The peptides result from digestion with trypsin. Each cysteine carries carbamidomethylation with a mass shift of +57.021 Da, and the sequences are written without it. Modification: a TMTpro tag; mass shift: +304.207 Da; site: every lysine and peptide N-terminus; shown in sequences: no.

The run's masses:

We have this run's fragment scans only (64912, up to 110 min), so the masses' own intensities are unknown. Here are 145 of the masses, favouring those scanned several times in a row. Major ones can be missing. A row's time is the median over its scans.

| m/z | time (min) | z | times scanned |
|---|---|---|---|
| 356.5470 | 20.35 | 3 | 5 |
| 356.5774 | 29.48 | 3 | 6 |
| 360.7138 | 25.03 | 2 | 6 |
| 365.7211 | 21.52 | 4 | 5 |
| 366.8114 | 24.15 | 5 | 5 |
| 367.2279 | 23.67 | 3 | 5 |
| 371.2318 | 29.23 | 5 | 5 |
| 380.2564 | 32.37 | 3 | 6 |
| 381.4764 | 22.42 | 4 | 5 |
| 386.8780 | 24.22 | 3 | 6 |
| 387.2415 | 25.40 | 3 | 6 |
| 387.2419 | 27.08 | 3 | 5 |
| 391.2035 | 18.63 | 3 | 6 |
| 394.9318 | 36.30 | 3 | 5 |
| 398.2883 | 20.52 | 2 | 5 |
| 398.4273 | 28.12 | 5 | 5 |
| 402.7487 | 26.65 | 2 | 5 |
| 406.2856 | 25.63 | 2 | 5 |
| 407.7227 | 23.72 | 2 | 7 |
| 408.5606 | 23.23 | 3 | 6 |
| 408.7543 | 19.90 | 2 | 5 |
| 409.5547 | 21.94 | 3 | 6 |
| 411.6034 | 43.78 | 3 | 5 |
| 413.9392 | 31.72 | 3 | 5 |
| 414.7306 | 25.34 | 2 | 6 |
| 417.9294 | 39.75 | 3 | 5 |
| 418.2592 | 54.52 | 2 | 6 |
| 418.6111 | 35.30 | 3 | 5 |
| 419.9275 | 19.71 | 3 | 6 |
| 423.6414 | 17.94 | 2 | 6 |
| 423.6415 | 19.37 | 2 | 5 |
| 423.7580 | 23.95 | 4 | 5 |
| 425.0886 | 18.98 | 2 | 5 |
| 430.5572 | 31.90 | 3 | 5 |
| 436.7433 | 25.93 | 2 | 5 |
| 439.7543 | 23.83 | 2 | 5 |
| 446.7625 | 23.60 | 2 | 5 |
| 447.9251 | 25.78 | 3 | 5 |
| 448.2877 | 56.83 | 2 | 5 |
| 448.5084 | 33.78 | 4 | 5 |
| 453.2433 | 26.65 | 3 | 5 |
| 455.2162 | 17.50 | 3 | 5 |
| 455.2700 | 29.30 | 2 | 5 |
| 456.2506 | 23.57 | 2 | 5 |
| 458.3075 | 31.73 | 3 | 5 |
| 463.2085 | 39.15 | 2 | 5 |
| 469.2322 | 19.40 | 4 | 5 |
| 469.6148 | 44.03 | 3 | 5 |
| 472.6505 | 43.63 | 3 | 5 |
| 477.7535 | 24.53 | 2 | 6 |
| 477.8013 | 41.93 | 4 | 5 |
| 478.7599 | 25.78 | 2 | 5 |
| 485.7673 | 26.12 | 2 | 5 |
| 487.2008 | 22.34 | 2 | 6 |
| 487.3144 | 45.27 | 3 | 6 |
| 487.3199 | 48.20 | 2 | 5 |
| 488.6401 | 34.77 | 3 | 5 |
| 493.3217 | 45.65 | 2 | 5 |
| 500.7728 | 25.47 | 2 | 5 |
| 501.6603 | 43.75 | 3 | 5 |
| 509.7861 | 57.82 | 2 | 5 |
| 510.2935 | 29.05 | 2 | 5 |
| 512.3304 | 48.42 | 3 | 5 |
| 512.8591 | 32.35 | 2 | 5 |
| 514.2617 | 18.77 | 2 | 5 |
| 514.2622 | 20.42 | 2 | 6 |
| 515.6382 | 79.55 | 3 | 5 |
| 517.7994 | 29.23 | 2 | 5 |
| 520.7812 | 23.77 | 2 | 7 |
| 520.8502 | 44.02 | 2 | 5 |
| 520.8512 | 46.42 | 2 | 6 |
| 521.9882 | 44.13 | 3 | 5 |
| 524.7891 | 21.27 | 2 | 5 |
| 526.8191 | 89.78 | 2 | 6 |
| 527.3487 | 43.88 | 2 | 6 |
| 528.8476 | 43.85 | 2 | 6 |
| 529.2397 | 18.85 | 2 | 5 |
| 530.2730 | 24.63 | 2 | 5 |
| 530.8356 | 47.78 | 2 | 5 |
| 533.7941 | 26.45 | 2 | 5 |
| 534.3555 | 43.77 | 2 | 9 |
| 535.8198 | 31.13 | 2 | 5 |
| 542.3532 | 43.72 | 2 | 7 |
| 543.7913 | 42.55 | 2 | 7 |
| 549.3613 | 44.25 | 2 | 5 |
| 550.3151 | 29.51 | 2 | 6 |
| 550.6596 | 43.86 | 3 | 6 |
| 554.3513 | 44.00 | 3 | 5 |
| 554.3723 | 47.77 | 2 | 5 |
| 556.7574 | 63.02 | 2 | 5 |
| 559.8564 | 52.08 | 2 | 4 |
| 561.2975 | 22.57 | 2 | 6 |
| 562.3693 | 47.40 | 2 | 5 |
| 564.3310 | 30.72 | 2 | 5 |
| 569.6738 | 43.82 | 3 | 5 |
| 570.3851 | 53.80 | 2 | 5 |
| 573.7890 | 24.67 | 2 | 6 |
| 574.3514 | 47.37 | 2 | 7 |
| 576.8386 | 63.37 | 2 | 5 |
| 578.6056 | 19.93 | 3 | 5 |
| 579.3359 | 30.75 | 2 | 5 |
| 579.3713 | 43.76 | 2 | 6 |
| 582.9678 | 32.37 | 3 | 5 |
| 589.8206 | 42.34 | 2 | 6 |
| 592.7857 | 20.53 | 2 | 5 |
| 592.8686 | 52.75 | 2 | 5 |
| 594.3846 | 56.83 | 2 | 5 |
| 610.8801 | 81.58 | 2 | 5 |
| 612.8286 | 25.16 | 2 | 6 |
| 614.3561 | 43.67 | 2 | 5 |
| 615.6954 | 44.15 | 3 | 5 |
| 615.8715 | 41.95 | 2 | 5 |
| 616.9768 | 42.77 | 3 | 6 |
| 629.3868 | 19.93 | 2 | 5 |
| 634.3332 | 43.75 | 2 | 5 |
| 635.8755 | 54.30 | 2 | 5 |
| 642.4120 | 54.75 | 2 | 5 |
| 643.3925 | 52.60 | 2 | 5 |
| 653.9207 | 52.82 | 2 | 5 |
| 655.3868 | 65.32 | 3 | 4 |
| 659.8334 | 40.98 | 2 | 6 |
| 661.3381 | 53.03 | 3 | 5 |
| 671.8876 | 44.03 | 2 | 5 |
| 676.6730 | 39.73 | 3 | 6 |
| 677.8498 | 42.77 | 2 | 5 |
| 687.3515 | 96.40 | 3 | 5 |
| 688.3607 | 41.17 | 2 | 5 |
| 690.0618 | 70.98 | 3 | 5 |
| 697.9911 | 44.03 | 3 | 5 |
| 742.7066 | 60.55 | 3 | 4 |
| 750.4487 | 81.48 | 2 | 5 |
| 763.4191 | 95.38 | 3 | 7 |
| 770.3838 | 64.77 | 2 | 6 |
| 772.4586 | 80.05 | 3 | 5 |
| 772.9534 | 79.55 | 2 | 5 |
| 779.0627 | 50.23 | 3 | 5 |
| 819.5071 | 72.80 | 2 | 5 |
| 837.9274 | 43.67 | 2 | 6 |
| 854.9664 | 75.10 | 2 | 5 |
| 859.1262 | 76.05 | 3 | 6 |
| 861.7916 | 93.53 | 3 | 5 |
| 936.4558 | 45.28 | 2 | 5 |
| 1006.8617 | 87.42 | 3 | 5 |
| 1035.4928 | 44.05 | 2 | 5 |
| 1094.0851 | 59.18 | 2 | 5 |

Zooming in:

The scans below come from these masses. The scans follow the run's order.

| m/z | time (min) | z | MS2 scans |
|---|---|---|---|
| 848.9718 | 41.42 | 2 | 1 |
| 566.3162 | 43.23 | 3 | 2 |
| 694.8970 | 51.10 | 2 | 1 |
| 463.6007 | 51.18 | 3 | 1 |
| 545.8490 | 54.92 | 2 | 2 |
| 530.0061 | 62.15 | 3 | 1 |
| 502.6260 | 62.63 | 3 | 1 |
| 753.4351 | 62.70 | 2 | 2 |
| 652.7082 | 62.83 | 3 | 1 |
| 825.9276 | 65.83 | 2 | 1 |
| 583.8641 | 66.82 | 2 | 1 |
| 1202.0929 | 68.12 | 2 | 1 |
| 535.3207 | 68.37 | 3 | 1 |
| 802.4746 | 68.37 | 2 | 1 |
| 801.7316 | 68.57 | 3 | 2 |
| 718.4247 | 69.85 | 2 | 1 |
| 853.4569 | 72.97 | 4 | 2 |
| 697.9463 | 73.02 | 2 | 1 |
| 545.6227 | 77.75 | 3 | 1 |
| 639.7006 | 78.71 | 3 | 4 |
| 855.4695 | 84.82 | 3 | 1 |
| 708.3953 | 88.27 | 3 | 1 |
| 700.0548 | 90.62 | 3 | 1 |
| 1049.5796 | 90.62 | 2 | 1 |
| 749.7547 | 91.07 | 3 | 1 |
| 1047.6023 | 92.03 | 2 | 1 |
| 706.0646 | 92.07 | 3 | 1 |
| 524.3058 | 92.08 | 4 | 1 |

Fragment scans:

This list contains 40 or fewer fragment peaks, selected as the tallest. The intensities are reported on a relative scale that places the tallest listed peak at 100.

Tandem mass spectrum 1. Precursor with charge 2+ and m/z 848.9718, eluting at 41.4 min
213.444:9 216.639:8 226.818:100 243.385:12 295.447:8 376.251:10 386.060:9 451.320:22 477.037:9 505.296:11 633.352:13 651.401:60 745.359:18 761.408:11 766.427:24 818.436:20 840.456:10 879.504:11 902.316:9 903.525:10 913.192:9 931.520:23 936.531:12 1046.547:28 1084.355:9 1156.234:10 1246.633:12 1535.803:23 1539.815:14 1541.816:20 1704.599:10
Marked peaks:
m/z 651.401: y3
m/z 1046.547: b7
m/z 766.427: y4
m/z 931.520: b6
m/z 451.320: y1
m/z 818.436: b5
m/z 633.352: b3
m/z 936.531: y6
m/z 1246.633: b9
m/z 505.296: b2
m/z 761.408: b4
m/z 879.504: y5
m/z 840.456: prec-NH3²⁺
m/z 376.251: b1
m/z 903.525: a6
Suggested sequence: AEQQGIDAEK, probability 0.99

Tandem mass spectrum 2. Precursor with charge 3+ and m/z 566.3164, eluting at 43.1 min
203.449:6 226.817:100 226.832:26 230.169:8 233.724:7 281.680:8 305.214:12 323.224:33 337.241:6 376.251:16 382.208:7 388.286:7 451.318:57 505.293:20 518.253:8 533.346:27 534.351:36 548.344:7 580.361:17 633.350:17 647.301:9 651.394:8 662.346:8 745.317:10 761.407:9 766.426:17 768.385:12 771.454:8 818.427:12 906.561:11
The same neutral mass as scan 1, in a different charge state, but 2 min later. Shared peaks include that scan's b1, b2, b3, b4, b5, y1, y3 and y4.
Marked peaks:
m/z 451.318: y1
m/z 505.293: b2
m/z 633.350: b3
m/z 580.361: y2
m/z 766.426: y4
m/z 376.251: b1
m/z 305.214: tag ion
m/z 818.427: b5
m/z 761.407: b4
m/z 651.394: y3
m/z 281.680: y2-H2O²⁺
Suggested sequence: AEQQGIDAEK, probability 0.99

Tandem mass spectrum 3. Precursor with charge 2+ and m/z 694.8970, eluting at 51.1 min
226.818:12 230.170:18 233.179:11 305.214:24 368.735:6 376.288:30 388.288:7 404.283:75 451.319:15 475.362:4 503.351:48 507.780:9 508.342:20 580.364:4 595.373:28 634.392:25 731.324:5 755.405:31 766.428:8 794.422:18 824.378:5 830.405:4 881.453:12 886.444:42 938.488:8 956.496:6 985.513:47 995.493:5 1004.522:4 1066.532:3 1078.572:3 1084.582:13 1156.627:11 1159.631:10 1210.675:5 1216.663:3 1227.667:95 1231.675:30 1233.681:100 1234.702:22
Marked peaks:
m/z 404.283: b1
m/z 503.351: b2
m/z 985.513: y6
m/z 886.444: y5
m/z 755.405: y4
m/z 376.288: a1
m/z 595.373: y3
m/z 634.392: b3
m/z 305.214: tag ion
m/z 508.342: y2
m/z 794.422: b4
m/z 451.319: y1
m/z 881.453: b5
m/z 766.428: a4
m/z 475.362: a2
Suggested sequence: VVMCSGK, probability 0.99

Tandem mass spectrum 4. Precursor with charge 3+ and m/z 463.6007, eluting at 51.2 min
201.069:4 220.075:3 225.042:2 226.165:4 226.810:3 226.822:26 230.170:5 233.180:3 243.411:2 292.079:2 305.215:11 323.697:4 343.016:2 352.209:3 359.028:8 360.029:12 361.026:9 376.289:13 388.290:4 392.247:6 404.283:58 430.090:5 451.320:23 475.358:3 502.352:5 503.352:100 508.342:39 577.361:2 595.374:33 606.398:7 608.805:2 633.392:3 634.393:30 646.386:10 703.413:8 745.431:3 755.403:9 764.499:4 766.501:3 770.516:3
Same neutral mass as scan 3, in a different charge state and at about the same time. Recurring here: scan 3's b1, b2, b3, y1, y2, y3 and y4.
Marked peaks:
m/z 503.352: b2
m/z 404.283: b1
m/z 508.342: y2
m/z 595.374: y3
m/z 634.393: b3
m/z 451.320: y1
m/z 376.289: a1
m/z 305.215: tag ion
m/z 755.403: y4
m/z 606.398: a3
m/z 226.165: y1²⁺
m/z 475.358: a2
m/z 577.361: y3-H2O
m/z 292.079: internal MC
Suggested sequence: VVMCSGK, probability 0.99

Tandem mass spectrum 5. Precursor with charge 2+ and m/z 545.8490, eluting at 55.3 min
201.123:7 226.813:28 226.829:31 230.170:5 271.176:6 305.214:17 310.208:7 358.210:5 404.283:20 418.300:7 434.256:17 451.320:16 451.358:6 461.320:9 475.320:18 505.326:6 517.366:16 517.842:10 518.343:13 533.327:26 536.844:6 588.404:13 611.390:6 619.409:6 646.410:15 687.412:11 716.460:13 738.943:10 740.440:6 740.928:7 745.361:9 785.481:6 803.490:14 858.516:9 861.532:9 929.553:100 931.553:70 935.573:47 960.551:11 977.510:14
Marked peaks:
m/z 404.283: b1
m/z 305.214: tag ion
m/z 517.366: b2
m/z 803.490: b5
m/z 588.404: b3
m/z 716.460: b4
m/z 687.412: y6
m/z 785.481: b5-H2O
m/z 536.844: prec-H2O²⁺
m/z 271.176: y2-NH3
m/z 358.210: y3-NH3
Suggested sequence: VLAQSLR, probability 0.95

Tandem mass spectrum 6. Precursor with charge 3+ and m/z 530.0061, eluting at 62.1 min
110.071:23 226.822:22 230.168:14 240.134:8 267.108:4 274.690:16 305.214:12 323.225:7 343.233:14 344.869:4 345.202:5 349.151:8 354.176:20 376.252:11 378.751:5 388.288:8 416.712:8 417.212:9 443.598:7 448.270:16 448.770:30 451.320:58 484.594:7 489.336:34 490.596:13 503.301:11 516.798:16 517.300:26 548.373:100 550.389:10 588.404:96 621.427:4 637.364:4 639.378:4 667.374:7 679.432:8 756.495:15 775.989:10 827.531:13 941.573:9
Marked peaks:
m/z 548.373: y2
m/z 588.404: b3
m/z 451.320: y1
m/z 489.336: b2
m/z 354.176: internal PAAN
m/z 274.690: y2²⁺
m/z 756.495: b5
m/z 827.531: b6
m/z 305.214: tag ion
m/z 376.252: b1
m/z 941.573: b7
m/z 240.134: internal PAA
Suggested sequence: AIVPAANVPK, probability 0.99

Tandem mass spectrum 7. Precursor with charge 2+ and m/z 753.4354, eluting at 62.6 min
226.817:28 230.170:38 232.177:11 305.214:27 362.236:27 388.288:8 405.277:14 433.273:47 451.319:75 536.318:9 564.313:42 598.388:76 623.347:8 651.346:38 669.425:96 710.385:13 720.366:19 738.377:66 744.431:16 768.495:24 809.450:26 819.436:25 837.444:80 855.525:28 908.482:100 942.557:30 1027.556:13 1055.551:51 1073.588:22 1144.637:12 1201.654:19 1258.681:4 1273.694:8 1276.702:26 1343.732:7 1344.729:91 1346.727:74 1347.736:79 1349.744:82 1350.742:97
Marked peaks:
m/z 908.482: b7
m/z 669.425: y3
m/z 837.444: b6
m/z 598.388: y2
m/z 451.319: y1
m/z 738.377: b5
m/z 1055.551: b8
m/z 433.273: b2
m/z 564.313: b3
m/z 651.346: b4
m/z 942.557: y6
m/z 855.525: y5
m/z 362.236: b1
m/z 305.214: tag ion
m/z 809.450: a6
m/z 819.436: b6-H2O
m/z 768.495: y4
m/z 1073.588: y7
m/z 720.366: b5-H2O
m/z 744.431: prec-H2O²⁺
m/z 405.277: a2
m/z 1027.556: a8
m/z 710.385: a5
m/z 1144.637: y8
m/z 536.318: a3
m/z 623.347: a4
Suggested sequence: GAMSSVAFK, probability 0.99

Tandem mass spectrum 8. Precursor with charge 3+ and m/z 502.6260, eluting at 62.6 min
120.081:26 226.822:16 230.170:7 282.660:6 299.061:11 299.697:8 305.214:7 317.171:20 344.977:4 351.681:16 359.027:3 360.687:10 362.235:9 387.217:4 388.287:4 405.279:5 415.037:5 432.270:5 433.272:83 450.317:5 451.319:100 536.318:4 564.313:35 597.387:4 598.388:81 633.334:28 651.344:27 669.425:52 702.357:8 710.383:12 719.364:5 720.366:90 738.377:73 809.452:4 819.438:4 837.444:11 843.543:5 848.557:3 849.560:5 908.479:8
The same neutral mass as scan 7, in a different charge state and at about the same time. Recurring here: scan 7's b3, b4, b5, b6, b7, y1, y2 and y3.
Marked peaks:
m/z 451.319: y1
m/z 720.366: b5-H2O
m/z 433.272: b2
m/z 598.388: y2
m/z 738.377: b5
m/z 669.425: y3
m/z 564.313: b3
m/z 633.334: b4-H2O
m/z 651.344: b4
m/z 120.081: imm F
m/z 710.383: a5
m/z 837.444: b6
m/z 362.235: b1
m/z 299.697: y2²⁺
m/z 908.479: b7
m/z 305.214: tag ion
m/z 405.279: a2
m/z 536.318: a3
m/z 819.438: b6-H2O
m/z 809.452: a6
Suggested sequence: GAMSSVAFK, probability 0.99

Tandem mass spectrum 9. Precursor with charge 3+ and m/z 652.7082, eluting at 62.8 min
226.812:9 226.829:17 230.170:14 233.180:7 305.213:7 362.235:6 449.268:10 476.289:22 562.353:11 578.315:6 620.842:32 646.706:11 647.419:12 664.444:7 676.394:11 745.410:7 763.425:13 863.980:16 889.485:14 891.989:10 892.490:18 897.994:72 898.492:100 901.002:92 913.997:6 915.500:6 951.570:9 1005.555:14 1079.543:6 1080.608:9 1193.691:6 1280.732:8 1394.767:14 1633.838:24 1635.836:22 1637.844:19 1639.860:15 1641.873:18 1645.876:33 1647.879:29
Marked peaks:
m/z 476.289: y5²⁺
m/z 1394.767: y9
m/z 1005.555: b7
m/z 763.425: b5
m/z 647.419: y3-NH3
m/z 562.353: b3
m/z 676.394: b4
m/z 646.706: prec-H2O³⁺
m/z 449.268: b2
m/z 951.570: y5
m/z 1080.608: y6
m/z 1280.732: y8
m/z 745.410: b5-H2O
m/z 305.213: tag ion
m/z 664.444: y3
m/z 362.235: b1
m/z 1193.691: y7
Suggested sequence: GSINSLETWGKR, probability 0.99

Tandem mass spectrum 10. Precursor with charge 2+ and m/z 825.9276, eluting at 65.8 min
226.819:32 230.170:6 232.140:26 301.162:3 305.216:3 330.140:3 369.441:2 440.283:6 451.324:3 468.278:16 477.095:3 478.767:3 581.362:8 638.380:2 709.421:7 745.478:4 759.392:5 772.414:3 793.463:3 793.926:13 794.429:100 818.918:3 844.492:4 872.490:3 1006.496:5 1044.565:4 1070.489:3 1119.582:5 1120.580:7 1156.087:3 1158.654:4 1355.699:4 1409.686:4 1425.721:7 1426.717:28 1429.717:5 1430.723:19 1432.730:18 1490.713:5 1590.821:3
Marked peaks:
m/z 232.140: y2
m/z 468.278: b1
m/z 793.926: prec-CH4SO²⁺
m/z 581.362: b2
m/z 709.421: b4
m/z 440.283: a1
m/z 1006.496: y10-CH4SO
m/z 1119.582: y11-CH4SO
m/z 844.492: a5
m/z 1044.565: b7
m/z 330.140: y3-NH3
m/z 1070.489: y10
m/z 872.490: b5
m/z 305.216: tag ion
m/z 638.380: b3
Suggested sequence: YIGAYTALM(+15.99)DGR, probability 0.99

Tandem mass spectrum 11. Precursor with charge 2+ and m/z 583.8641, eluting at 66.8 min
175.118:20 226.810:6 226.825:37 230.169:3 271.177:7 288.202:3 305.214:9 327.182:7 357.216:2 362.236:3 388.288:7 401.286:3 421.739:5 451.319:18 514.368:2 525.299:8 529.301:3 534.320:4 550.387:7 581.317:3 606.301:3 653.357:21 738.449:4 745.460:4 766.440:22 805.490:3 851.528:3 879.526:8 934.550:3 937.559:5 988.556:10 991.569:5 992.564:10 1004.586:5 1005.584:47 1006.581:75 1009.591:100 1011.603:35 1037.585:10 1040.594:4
Marked peaks:
m/z 766.440: b4
m/z 653.357: b3
m/z 175.118: y1
m/z 305.214: tag ion
m/z 879.526: b5
m/z 525.299: b2
m/z 271.177: y2-NH3
m/z 738.449: a4
m/z 288.202: y2
m/z 805.490: y6
m/z 362.236: b1
m/z 851.528: a5
m/z 401.286: y3
m/z 514.368: y4
Suggested sequence: GYQLILR, probability 0.99

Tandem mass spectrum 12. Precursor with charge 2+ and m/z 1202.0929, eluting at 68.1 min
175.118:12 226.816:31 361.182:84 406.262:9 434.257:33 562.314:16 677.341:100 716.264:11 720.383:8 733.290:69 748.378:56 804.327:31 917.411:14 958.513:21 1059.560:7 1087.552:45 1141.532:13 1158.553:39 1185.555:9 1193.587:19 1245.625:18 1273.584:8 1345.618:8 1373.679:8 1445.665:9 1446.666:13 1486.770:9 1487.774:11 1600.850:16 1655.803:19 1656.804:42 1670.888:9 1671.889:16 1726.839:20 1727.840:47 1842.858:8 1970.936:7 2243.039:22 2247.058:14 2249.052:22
Marked peaks:
m/z 677.341: b3
m/z 361.182: y3
m/z 733.290: y6
m/z 748.378: b4
m/z 1158.553: y10
m/z 434.257: b1
m/z 804.327: y7
m/z 958.513: b6
m/z 1726.839: y16
m/z 1193.587: prec-NH3²⁺
m/z 1655.803: y15
m/z 1245.625: b9
m/z 562.314: b2
m/z 1671.889: b13 iso1
m/z 917.411: y8
m/z 1446.666: y13 iso1
m/z 1141.532: y10-NH3
m/z 175.118: y1
m/z 1487.774: b11 iso1
m/z 716.264: y6-NH3
m/z 1445.665: y13
m/z 1486.770: b11
m/z 406.262: a1
m/z 1670.888: b13
m/z 1273.584: y11
m/z 1373.679: b10
m/z 720.383: a4
m/z 1059.560: b7
Suggested sequence: EQDAPITADQLLAPCDGER, probability 0.99

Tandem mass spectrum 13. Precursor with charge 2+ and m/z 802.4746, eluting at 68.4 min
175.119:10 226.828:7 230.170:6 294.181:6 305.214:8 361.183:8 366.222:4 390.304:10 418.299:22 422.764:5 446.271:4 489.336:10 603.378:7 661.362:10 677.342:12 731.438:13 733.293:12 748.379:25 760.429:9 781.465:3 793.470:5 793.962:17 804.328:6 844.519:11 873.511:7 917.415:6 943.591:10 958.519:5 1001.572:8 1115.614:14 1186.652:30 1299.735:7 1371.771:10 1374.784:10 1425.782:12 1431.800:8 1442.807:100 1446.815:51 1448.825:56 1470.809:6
Marked peaks:
m/z 1186.652: y11
m/z 418.299: b1
m/z 793.962: prec-NH3²⁺
m/z 1115.614: y10
m/z 731.438: b4
m/z 844.519: b5
m/z 175.119: y1
m/z 390.304: a1
m/z 661.362: y6
m/z 943.591: b6
m/z 489.336: b2
m/z 760.429: y7
m/z 305.214: tag ion
m/z 1001.572: y9
m/z 873.511: y8
m/z 603.378: b3
m/z 793.470: prec-H2O²⁺
m/z 446.271: y4
Suggested sequence: LANQLVSQTGLR, probability 0.99
Likely co-fragmented peptide: EQDAPITADQLLAPCDGER, 3+, precursor 801.73. Ions: y3 361.183, b3 677.342, y6 733.293, b4 748.379, y7 804.328, y8 917.415, b6 958.519

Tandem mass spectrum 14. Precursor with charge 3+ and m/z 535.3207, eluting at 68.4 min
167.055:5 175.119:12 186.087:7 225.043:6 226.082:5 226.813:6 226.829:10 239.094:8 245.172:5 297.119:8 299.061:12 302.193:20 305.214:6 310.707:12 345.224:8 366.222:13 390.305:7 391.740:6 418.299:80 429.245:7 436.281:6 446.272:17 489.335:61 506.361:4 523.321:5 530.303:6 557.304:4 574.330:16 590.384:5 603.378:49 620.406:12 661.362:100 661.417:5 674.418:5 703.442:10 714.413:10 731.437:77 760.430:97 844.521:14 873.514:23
The same neutral mass as scan 13, in a different charge state and at about the same time. Recurring here: that scan's b3, b4, b5, y1, y4, y6, y7 and y8.
Marked peaks:
m/z 661.362: y6
m/z 760.430: y7
m/z 418.299: b1
m/z 731.437: b4
m/z 489.335: b2
m/z 603.378: b3
m/z 873.514: y8
m/z 446.272: y4
m/z 574.330: y5
m/z 844.521: b5
m/z 175.119: y1
m/z 714.413: b4-NH3
m/z 703.442: a4
m/z 345.224: y3
m/z 390.305: a1
m/z 429.245: y4-NH3
m/z 186.087: internal AN
m/z 305.214: tag ion
m/z 557.304: y5-NH3
Suggested sequence: LANQLVSQTGLR, probability 0.99

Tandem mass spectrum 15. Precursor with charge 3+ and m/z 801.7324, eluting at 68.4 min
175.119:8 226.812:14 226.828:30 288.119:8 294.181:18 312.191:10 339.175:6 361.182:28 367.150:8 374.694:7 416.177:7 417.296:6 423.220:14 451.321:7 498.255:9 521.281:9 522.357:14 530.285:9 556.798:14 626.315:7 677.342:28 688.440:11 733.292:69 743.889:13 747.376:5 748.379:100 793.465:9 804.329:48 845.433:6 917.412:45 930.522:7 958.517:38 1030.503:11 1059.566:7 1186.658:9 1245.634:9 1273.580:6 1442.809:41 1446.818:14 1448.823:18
The same neutral mass as scan 12, in a different charge state and at about the same time. Shared peaks include scan 12's b7, b9, y1, y3, y6, y7, y8 and y11.
Marked peaks:
m/z 748.379: b4
m/z 733.292: y6
m/z 804.329: y7
m/z 917.412: y8
m/z 958.517: b6
m/z 677.342: b3
m/z 361.182: y3
m/z 294.181: internal PIT-H2O
m/z 1030.503: y9
m/z 312.191: internal PIT
m/z 1245.634: b9
m/z 498.255: internal PITAD
m/z 288.119: internal TAD
m/z 175.119: y1
m/z 367.150: y6²⁺
m/z 930.522: a6
m/z 626.315: internal PITADQ
m/z 416.177: internal TADQ
m/z 1059.566: b7
m/z 845.433: b5
m/z 1273.580: y11
Suggested sequence: EQDAPITADQLLAPCDGER, probability 0.99

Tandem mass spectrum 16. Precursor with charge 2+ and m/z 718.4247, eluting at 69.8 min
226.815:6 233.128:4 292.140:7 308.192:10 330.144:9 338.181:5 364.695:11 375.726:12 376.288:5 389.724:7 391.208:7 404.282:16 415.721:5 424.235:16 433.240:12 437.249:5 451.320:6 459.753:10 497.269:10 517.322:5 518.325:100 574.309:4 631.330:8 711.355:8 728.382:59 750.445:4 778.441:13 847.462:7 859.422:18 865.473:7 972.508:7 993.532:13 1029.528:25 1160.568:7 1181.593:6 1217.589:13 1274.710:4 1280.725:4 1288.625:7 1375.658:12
Marked peaks:
m/z 451.320: y1
Suggested sequence: FGETFVK, probability 0.60
Likely co-fragmented peptide: VNPYSAGMGLMPGHVYR, 3+, precursor 718.37. Ions: y2 338.181, y3 437.249, b2 518.325, y4 574.309, y5 631.330, y6 728.382, b4 778.441, y7 859.422, b5 865.473, y8 972.508, b7 993.532, y9 1029.528, y10 1160.568, b9 1181.593, y11 1217.589, y12 1288.625, y13 1375.658

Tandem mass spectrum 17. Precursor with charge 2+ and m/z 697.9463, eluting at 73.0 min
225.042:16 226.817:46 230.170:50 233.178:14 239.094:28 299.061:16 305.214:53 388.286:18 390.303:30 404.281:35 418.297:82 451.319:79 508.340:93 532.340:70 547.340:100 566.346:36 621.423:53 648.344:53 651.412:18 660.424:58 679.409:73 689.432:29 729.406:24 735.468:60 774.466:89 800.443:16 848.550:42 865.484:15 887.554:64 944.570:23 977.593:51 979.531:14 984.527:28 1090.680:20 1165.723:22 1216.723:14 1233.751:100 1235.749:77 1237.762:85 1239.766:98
Marked peaks:
m/z 547.340: b2
m/z 508.340: y2
m/z 774.466: b4
m/z 418.297: b1
m/z 451.319: y1
m/z 887.554: b5
m/z 735.468: y4
m/z 660.424: b3
m/z 621.423: y3
m/z 305.214: tag ion
m/z 977.593: y6
m/z 848.550: y5
m/z 390.303: a1
m/z 689.432: prec-NH3²⁺
m/z 944.570: b6
Suggested sequence: LELNLGK, probability 0.45; IELNIGK, probability 0.45; IELNLGK, probability 0.10
I/L variants: identical fragment masses.
Likely co-fragmented peptide: VQFWNQPSAYDK, 3+, precursor 697.71. Ions: b2 532.340, y2 566.346, b3 679.409, y3 729.406, y4 800.443, b4 865.484, b5 979.531, y6 984.527

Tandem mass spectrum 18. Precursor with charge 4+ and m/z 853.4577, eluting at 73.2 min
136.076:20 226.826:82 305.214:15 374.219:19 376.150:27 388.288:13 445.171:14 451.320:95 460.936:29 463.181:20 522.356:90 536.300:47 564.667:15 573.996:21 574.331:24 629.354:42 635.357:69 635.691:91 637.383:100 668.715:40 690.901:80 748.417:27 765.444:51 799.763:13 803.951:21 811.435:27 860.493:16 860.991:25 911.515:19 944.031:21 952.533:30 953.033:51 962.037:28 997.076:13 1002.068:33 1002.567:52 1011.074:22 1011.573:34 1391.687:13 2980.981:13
Marked peaks:
m/z 637.383: y3
m/z 451.320: y1
m/z 522.356: y2
m/z 690.901: b6²⁺
m/z 1002.567: b12-NH3²⁺
m/z 765.444: y4
m/z 953.033: b11-NH3²⁺
m/z 536.300: b8³⁺
m/z 1011.573: b12²⁺ iso1
m/z 1002.068: b12-H2O²⁺
m/z 952.533: b11-H2O²⁺
m/z 460.936: b6³⁺
m/z 376.150: internal PYD
m/z 748.417: y4-NH3
m/z 811.435: b4
m/z 860.991: b9²⁺ iso1
m/z 574.331: b9³⁺ iso1
m/z 1011.074: b12²⁺
m/z 803.951: b8²⁺
m/z 573.996: b9³⁺
m/z 136.076: imm Y
m/z 463.181: internal PYDS
m/z 860.493: b9²⁺
m/z 305.214: tag ion
Suggested sequence: FIMDKHPEITTVPYDSYQN(+0.98)AK, probability 0.90

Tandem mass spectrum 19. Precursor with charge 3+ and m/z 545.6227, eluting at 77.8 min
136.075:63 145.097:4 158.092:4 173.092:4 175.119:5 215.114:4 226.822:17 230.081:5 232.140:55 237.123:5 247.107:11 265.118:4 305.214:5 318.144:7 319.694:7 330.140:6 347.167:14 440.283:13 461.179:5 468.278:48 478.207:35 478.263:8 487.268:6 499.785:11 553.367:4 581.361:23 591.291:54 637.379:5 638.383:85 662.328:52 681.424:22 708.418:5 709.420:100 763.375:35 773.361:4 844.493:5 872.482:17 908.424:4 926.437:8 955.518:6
Against scan 10, this peptide measures about 15.99 Da lighter. The peaks in common include that scan's b1, b2, b3, b4, b5 and y2.
Marked peaks:
m/z 709.420: b4
m/z 638.383: b3
m/z 136.075: imm Y
m/z 232.140: y2
m/z 591.291: y5
m/z 662.328: y6
m/z 468.278: b1
m/z 763.375: y7
m/z 478.207: y4
m/z 581.361: b2
m/z 681.424: a4
m/z 872.482: b5
m/z 347.167: y3
m/z 440.283: a1
m/z 247.107: internal YT-H2O
m/z 926.437: y8
m/z 330.140: y3-NH3
m/z 955.518: b6-H2O
m/z 305.214: tag ion
m/z 237.123: internal YT-CO
m/z 461.179: y4-NH3
m/z 175.119: y1
m/z 844.493: a5
m/z 158.092: y1-NH3
m/z 908.424: y8-H2O
m/z 173.092: internal TA
m/z 145.097: internal TA-CO
m/z 215.114: y2-NH3
m/z 553.367: a2
m/z 265.118: internal YT
Suggested sequence: YIGAYTALMDGR, probability 0.99

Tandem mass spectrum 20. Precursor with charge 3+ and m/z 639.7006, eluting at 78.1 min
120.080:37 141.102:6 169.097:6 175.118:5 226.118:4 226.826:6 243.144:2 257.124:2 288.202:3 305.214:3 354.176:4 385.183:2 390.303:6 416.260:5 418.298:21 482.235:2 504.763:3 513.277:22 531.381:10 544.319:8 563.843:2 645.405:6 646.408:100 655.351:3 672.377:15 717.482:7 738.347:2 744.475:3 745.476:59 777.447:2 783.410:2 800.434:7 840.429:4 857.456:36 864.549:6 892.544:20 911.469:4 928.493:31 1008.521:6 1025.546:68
Marked peaks:
m/z 646.408: b3
m/z 1025.546: y9
m/z 745.476: b4
m/z 120.080: imm F
m/z 857.456: y7
m/z 928.493: y8
m/z 513.277: y9²⁺
m/z 418.298: b1
m/z 892.544: b5
m/z 672.377: y5
m/z 531.381: b2
m/z 544.319: y4
m/z 717.482: a4
m/z 800.434: y6
m/z 141.102: internal PA-CO
m/z 390.303: a1
m/z 169.097: internal PA
m/z 1008.521: y9-NH3
m/z 864.549: a5
m/z 175.118: y1
m/z 416.260: y3
m/z 911.469: y8-NH3
m/z 840.429: y7-NH3
m/z 354.176: internal PAGQ
m/z 226.118: internal PAG
m/z 305.214: tag ion
m/z 288.202: y2
m/z 504.763: y9-NH3²⁺
m/z 655.351: y5-NH3
m/z 482.235: internal PAGQQ
m/z 257.124: internal QQ
m/z 783.410: y6-NH3
m/z 385.183: internal QQQ
Suggested sequence: IIDVFPAGQQQQIR, probability 0.99

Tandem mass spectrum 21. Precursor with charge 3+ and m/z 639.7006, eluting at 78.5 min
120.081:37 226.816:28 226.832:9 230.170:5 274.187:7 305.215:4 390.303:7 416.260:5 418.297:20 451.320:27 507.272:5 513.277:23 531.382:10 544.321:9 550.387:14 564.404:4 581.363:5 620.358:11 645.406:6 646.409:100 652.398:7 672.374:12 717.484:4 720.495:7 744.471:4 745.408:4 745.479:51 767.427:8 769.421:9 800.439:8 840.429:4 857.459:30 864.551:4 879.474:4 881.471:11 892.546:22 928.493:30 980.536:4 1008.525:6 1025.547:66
The same precursor as scan 20 and at about the same time. The peaks in common include that scan's y3, y4, y5, y6, y7, y8, y9 and y9²⁺.
Marked peaks:
m/z 646.409: b3
m/z 1025.547: y9
m/z 745.479: b4
m/z 120.081: imm F
m/z 928.493: y8
m/z 857.459: y7
m/z 513.277: y9²⁺
m/z 892.546: b5
m/z 418.297: b1
m/z 672.374: y5
m/z 531.382: b2
m/z 544.321: y4
m/z 800.439: y6
m/z 390.303: a1
m/z 1008.525: y9-NH3
m/z 416.260: y3
m/z 840.429: y7-NH3
m/z 864.551: a5
m/z 717.484: a4
m/z 305.215: tag ion
Suggested sequence: IIDVFPAGQQQQIR, probability 0.99

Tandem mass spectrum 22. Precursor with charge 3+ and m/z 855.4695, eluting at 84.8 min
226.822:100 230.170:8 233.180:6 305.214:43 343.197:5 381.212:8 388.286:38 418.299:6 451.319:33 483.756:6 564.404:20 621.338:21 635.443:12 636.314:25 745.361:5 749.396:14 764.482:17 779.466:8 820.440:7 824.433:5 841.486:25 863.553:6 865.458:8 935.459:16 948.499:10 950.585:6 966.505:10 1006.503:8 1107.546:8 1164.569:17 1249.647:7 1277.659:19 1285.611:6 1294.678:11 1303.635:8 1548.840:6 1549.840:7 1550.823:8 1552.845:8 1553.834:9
Marked peaks:
m/z 305.214: tag ion
m/z 451.319: y1
m/z 621.338: b3
m/z 564.404: y2
m/z 764.482: y4
m/z 635.443: y3
m/z 948.499: b6-H2O
m/z 966.505: b6
m/z 865.458: b5
m/z 1303.635: b9
m/z 950.585: y6
m/z 1285.611: b9-H2O
m/z 863.553: y5
Suggested sequence: MNAPFTYSSPTLSVEALK, probability 0.99

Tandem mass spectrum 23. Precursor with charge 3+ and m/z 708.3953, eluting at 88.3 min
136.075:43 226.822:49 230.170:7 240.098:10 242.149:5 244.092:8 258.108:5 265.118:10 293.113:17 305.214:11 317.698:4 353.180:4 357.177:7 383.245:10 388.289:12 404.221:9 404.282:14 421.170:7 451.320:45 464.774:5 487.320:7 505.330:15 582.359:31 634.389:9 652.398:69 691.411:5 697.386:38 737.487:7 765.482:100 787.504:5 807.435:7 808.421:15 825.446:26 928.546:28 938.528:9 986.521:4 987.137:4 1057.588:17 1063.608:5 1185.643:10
Marked peaks:
m/z 765.482: b4
m/z 652.398: b3
m/z 451.320: y1
m/z 136.075: imm Y
m/z 697.386: y3
m/z 582.359: y2
m/z 928.546: b5
m/z 825.446: y4
m/z 1057.588: b6
m/z 293.113: internal YE
m/z 808.421: y4-NH3
m/z 505.330: b2
m/z 404.282: b1
m/z 305.214: tag ion
m/z 240.098: internal EQ-H2O
m/z 1185.643: b7
m/z 265.118: internal YE-CO
m/z 938.528: y5
m/z 634.389: b3-H2O
m/z 404.221: y4-H2O²⁺
m/z 244.092: internal QD
m/z 737.487: a4
m/z 421.170: internal YEQ
m/z 357.177: internal IQD
m/z 807.435: y4-H2O
m/z 487.320: b2-H2O
m/z 242.149: internal QI
m/z 258.108: internal EQ
Suggested sequence: VTFIYEQIQDMK, probability 0.99

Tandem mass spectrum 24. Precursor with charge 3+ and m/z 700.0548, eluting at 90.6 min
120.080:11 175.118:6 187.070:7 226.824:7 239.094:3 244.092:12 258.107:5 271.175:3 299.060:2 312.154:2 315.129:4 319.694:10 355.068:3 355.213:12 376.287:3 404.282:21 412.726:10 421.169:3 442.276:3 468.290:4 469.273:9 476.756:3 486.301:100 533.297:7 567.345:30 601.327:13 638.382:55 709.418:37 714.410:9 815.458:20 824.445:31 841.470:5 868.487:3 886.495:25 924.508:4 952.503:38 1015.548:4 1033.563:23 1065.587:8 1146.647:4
Marked peaks:
m/z 486.301: y4
m/z 638.382: b3
m/z 952.503: b6
m/z 709.418: b4
m/z 824.445: b5
m/z 567.345: b2
m/z 886.495: y8
m/z 1033.563: y9
m/z 404.282: b1
m/z 815.458: y7
m/z 601.327: y5
m/z 244.092: internal DQ
m/z 120.080: imm F
m/z 469.273: y4-NH3
m/z 714.410: y6
m/z 1065.587: b7
m/z 187.070: internal AD
m/z 175.118: y1
m/z 258.107: internal AAD
m/z 924.508: a6
m/z 315.129: internal ADQ
m/z 1146.647: y10
m/z 1015.548: y9-H2O
m/z 468.290: y4-H2O
m/z 376.287: a1
m/z 421.169: internal YAAD
m/z 868.487: y8-H2O
m/z 271.175: y2-NH3
Suggested sequence: VYAADQLFATLDPTLR, probability 0.99

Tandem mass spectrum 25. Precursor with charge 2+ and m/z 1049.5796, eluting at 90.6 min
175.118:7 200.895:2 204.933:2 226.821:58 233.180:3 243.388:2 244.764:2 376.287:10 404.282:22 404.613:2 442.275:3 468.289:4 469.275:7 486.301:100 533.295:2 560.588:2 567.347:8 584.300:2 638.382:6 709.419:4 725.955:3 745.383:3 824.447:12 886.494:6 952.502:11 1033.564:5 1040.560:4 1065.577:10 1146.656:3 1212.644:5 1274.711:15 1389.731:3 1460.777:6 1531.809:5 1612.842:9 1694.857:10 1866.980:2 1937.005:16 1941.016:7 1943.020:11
The same neutral mass as scan 24, in a different charge state and at about the same time. The peaks in common include scan 24's b5, b6, b7, y1, y4, y8, y9 and y10.
Marked peaks:
m/z 486.301: y4
m/z 404.282: b1
m/z 1274.711: y11
m/z 824.447: b5
m/z 952.502: b6
m/z 1065.577: b7
m/z 376.287: a1
m/z 1694.857: y15
m/z 1612.842: b12
m/z 567.347: b2
m/z 469.275: y4-NH3
m/z 175.118: y1
m/z 638.382: b3
m/z 886.494: y8
m/z 1460.777: y13
m/z 1033.564: y9
m/z 1212.644: b8
m/z 1531.809: y14
m/z 468.289: y4-H2O
m/z 1040.560: prec-H2O²⁺
m/z 709.419: b4
m/z 1146.656: y10
m/z 1389.731: y12
m/z 584.300: y5-NH3
Suggested sequence: VYAADQLFATLDPTLR, probability 0.99

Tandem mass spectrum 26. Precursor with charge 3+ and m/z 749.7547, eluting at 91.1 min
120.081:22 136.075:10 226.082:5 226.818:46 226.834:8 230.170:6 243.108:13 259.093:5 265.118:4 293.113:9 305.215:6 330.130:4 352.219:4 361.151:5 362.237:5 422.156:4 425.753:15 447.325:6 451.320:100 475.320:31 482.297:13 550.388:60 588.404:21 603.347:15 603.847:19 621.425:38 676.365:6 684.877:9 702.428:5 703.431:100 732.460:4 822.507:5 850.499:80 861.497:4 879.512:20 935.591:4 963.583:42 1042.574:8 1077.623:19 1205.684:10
Marked peaks:
m/z 451.320: y1
m/z 703.431: b4
m/z 850.499: b5
m/z 550.388: y2
m/z 963.583: b6
m/z 621.425: y3
m/z 475.320: b2
m/z 120.081: imm F
m/z 588.404: b3
m/z 879.512: y5
m/z 1077.623: b7
m/z 243.108: internal NQ
m/z 136.075: imm Y
m/z 1205.684: b8
m/z 293.113: internal YE
m/z 1042.574: y6
m/z 447.325: a2
m/z 305.215: tag ion
m/z 362.237: b1
m/z 259.093: internal EE
m/z 822.507: a5
m/z 861.497: y5-H2O
m/z 422.156: internal YEE
m/z 732.460: y4-H2O
m/z 330.130: internal EEA
m/z 935.591: a6
m/z 265.118: internal YE-CO
Suggested sequence: GIIDFLNQYEEAVK, probability 0.99

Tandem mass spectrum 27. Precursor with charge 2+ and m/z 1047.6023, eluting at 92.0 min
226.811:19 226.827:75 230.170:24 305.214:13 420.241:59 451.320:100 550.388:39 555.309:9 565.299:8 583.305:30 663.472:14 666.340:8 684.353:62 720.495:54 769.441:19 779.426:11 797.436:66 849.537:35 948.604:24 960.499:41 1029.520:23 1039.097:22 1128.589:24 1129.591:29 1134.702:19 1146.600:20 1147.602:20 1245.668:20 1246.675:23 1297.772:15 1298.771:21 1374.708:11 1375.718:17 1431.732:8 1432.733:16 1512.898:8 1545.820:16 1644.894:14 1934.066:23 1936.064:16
Marked peaks:
m/z 451.320: y1
m/z 797.436: b4
m/z 684.353: b3
m/z 420.241: b1
m/z 720.495: y4
m/z 960.499: b5
m/z 550.388: y2
m/z 849.537: y5
m/z 583.305: b2
m/z 1129.591: b7-H2O iso1
m/z 948.604: y6
m/z 1128.589: b7-H2O
m/z 1029.520: b6-H2O
m/z 1246.675: b8 iso1
m/z 1039.097: prec-NH3²⁺
m/z 1298.771: y9 iso1
m/z 1147.602: b7 iso1
m/z 1146.600: b7
m/z 1245.668: b8
m/z 1134.702: y8
m/z 769.441: a4
m/z 1375.718: b9 iso1
m/z 1297.772: y9
m/z 663.472: y3
m/z 305.214: tag ion
m/z 779.426: b4-H2O
m/z 1374.708: b9
m/z 555.309: a2
m/z 1431.732: b10
m/z 666.340: b3-H2O
m/z 565.299: b2-H2O
Suggested sequence: DYTIYSVVEGLVK, probability 0.99

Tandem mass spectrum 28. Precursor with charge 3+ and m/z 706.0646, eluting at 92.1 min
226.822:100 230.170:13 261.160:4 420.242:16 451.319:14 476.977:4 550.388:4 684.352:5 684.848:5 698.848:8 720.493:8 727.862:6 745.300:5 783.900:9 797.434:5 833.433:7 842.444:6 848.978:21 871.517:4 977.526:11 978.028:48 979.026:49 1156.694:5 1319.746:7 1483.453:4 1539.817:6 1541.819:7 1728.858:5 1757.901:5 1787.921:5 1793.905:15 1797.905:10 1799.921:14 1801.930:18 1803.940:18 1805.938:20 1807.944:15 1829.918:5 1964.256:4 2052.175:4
Against scan 27, the neutral mass is about 21.98 Da heavier. Recurring here: scan 27's b1, b3, b4, y1, y2 and y4. Shifted by that mass: that scan's y5 to 871.517, y8 to 1156.694, y9 to 1319.746.
Marked peaks:
m/z 848.978: y12²⁺
m/z 420.242: b1
m/z 451.319: y1
m/z 720.493: y4
m/z 1319.746: y9
m/z 797.434: b4
m/z 1156.694: y8
m/z 684.352: b3
m/z 550.388: y2
m/z 871.517: y5
Suggested sequence: DYTIYSVVEGLVK with a sodium ion in place of a proton (+21.982 Da) (unlocalised), probability 0.90

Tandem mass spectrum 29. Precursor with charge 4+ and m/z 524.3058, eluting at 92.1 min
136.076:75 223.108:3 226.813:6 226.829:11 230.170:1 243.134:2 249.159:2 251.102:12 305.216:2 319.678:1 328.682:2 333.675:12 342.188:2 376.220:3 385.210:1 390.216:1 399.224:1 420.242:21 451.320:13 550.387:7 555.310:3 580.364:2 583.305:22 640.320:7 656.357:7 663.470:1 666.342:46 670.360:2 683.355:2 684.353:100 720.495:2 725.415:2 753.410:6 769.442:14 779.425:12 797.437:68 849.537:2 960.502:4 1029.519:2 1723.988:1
Same neutral mass as scan 27, in a different charge state and at about the same time. Recurring here: scan 27's b3, b4, b5, y1, y2, y3, y4 and y5.
Marked peaks:
m/z 684.353: b3
m/z 136.076: imm Y
m/z 797.437: b4
m/z 666.342: b3-H2O
m/z 583.305: b2
m/z 420.242: b1
m/z 769.442: a4
m/z 451.320: y1
m/z 251.102: internal YS
m/z 779.425: b4-H2O
m/z 656.357: a3
m/z 550.387: y2
m/z 960.502: b5
m/z 223.108: internal YS-CO
m/z 555.310: a2
m/z 720.495: y4
m/z 1029.519: b6-H2O
m/z 849.537: y5
m/z 305.216: tag ion
m/z 399.224: internal VEGL
m/z 385.210: internal VVEG
m/z 663.470: y3
Suggested sequence: DYTIYSVVEGLVK, probability 0.99

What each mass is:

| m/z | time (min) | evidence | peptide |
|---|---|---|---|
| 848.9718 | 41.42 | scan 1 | AEQQGIDAEK |
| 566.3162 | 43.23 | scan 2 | AEQQGIDAEK |
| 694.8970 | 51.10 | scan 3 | VVMCSGK |
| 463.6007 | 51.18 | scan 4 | VVMCSGK |
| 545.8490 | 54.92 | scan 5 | VLAQSLR |
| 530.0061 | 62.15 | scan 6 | AIVPAANVPK |
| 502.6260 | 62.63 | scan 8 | GAMSSVAFK |
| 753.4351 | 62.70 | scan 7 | GAMSSVAFK |
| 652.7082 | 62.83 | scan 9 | GSINSLETWGKR |
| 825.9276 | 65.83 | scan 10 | YIGAYTALM(+15.99)DGR |
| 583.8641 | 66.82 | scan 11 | GYQLILR |
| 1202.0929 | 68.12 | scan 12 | EQDAPITADQLLAPCDGER |
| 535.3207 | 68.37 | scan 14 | LANQLVSQTGLR |
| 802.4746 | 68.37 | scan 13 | LANQLVSQTGLR |
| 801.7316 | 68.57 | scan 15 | EQDAPITADQLLAPCDGER |
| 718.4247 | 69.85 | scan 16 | FGETFVK (uncertain) |
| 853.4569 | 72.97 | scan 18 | FIMDKHPEITTVPYDSYQN(+0.98)AK |
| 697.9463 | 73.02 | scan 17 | LELNLGK (I or L uncertain) |
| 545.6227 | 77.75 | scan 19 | YIGAYTALMDGR |
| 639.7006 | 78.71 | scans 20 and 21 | IIDVFPAGQQQQIR |
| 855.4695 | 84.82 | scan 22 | MNAPFTYSSPTLSVEALK |
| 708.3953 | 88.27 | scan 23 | VTFIYEQIQDMK |
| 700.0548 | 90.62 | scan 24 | VYAADQLFATLDPTLR |
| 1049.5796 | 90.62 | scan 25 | VYAADQLFATLDPTLR |
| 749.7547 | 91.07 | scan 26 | GIIDFLNQYEEAVK |
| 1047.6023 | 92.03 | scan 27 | DYTIYSVVEGLVK |
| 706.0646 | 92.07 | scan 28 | DYTIYSVVEGLVK plus a sodium ion in place of a proton (+21.982 Da), site not determined |
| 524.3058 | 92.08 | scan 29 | DYTIYSVVEGLVK |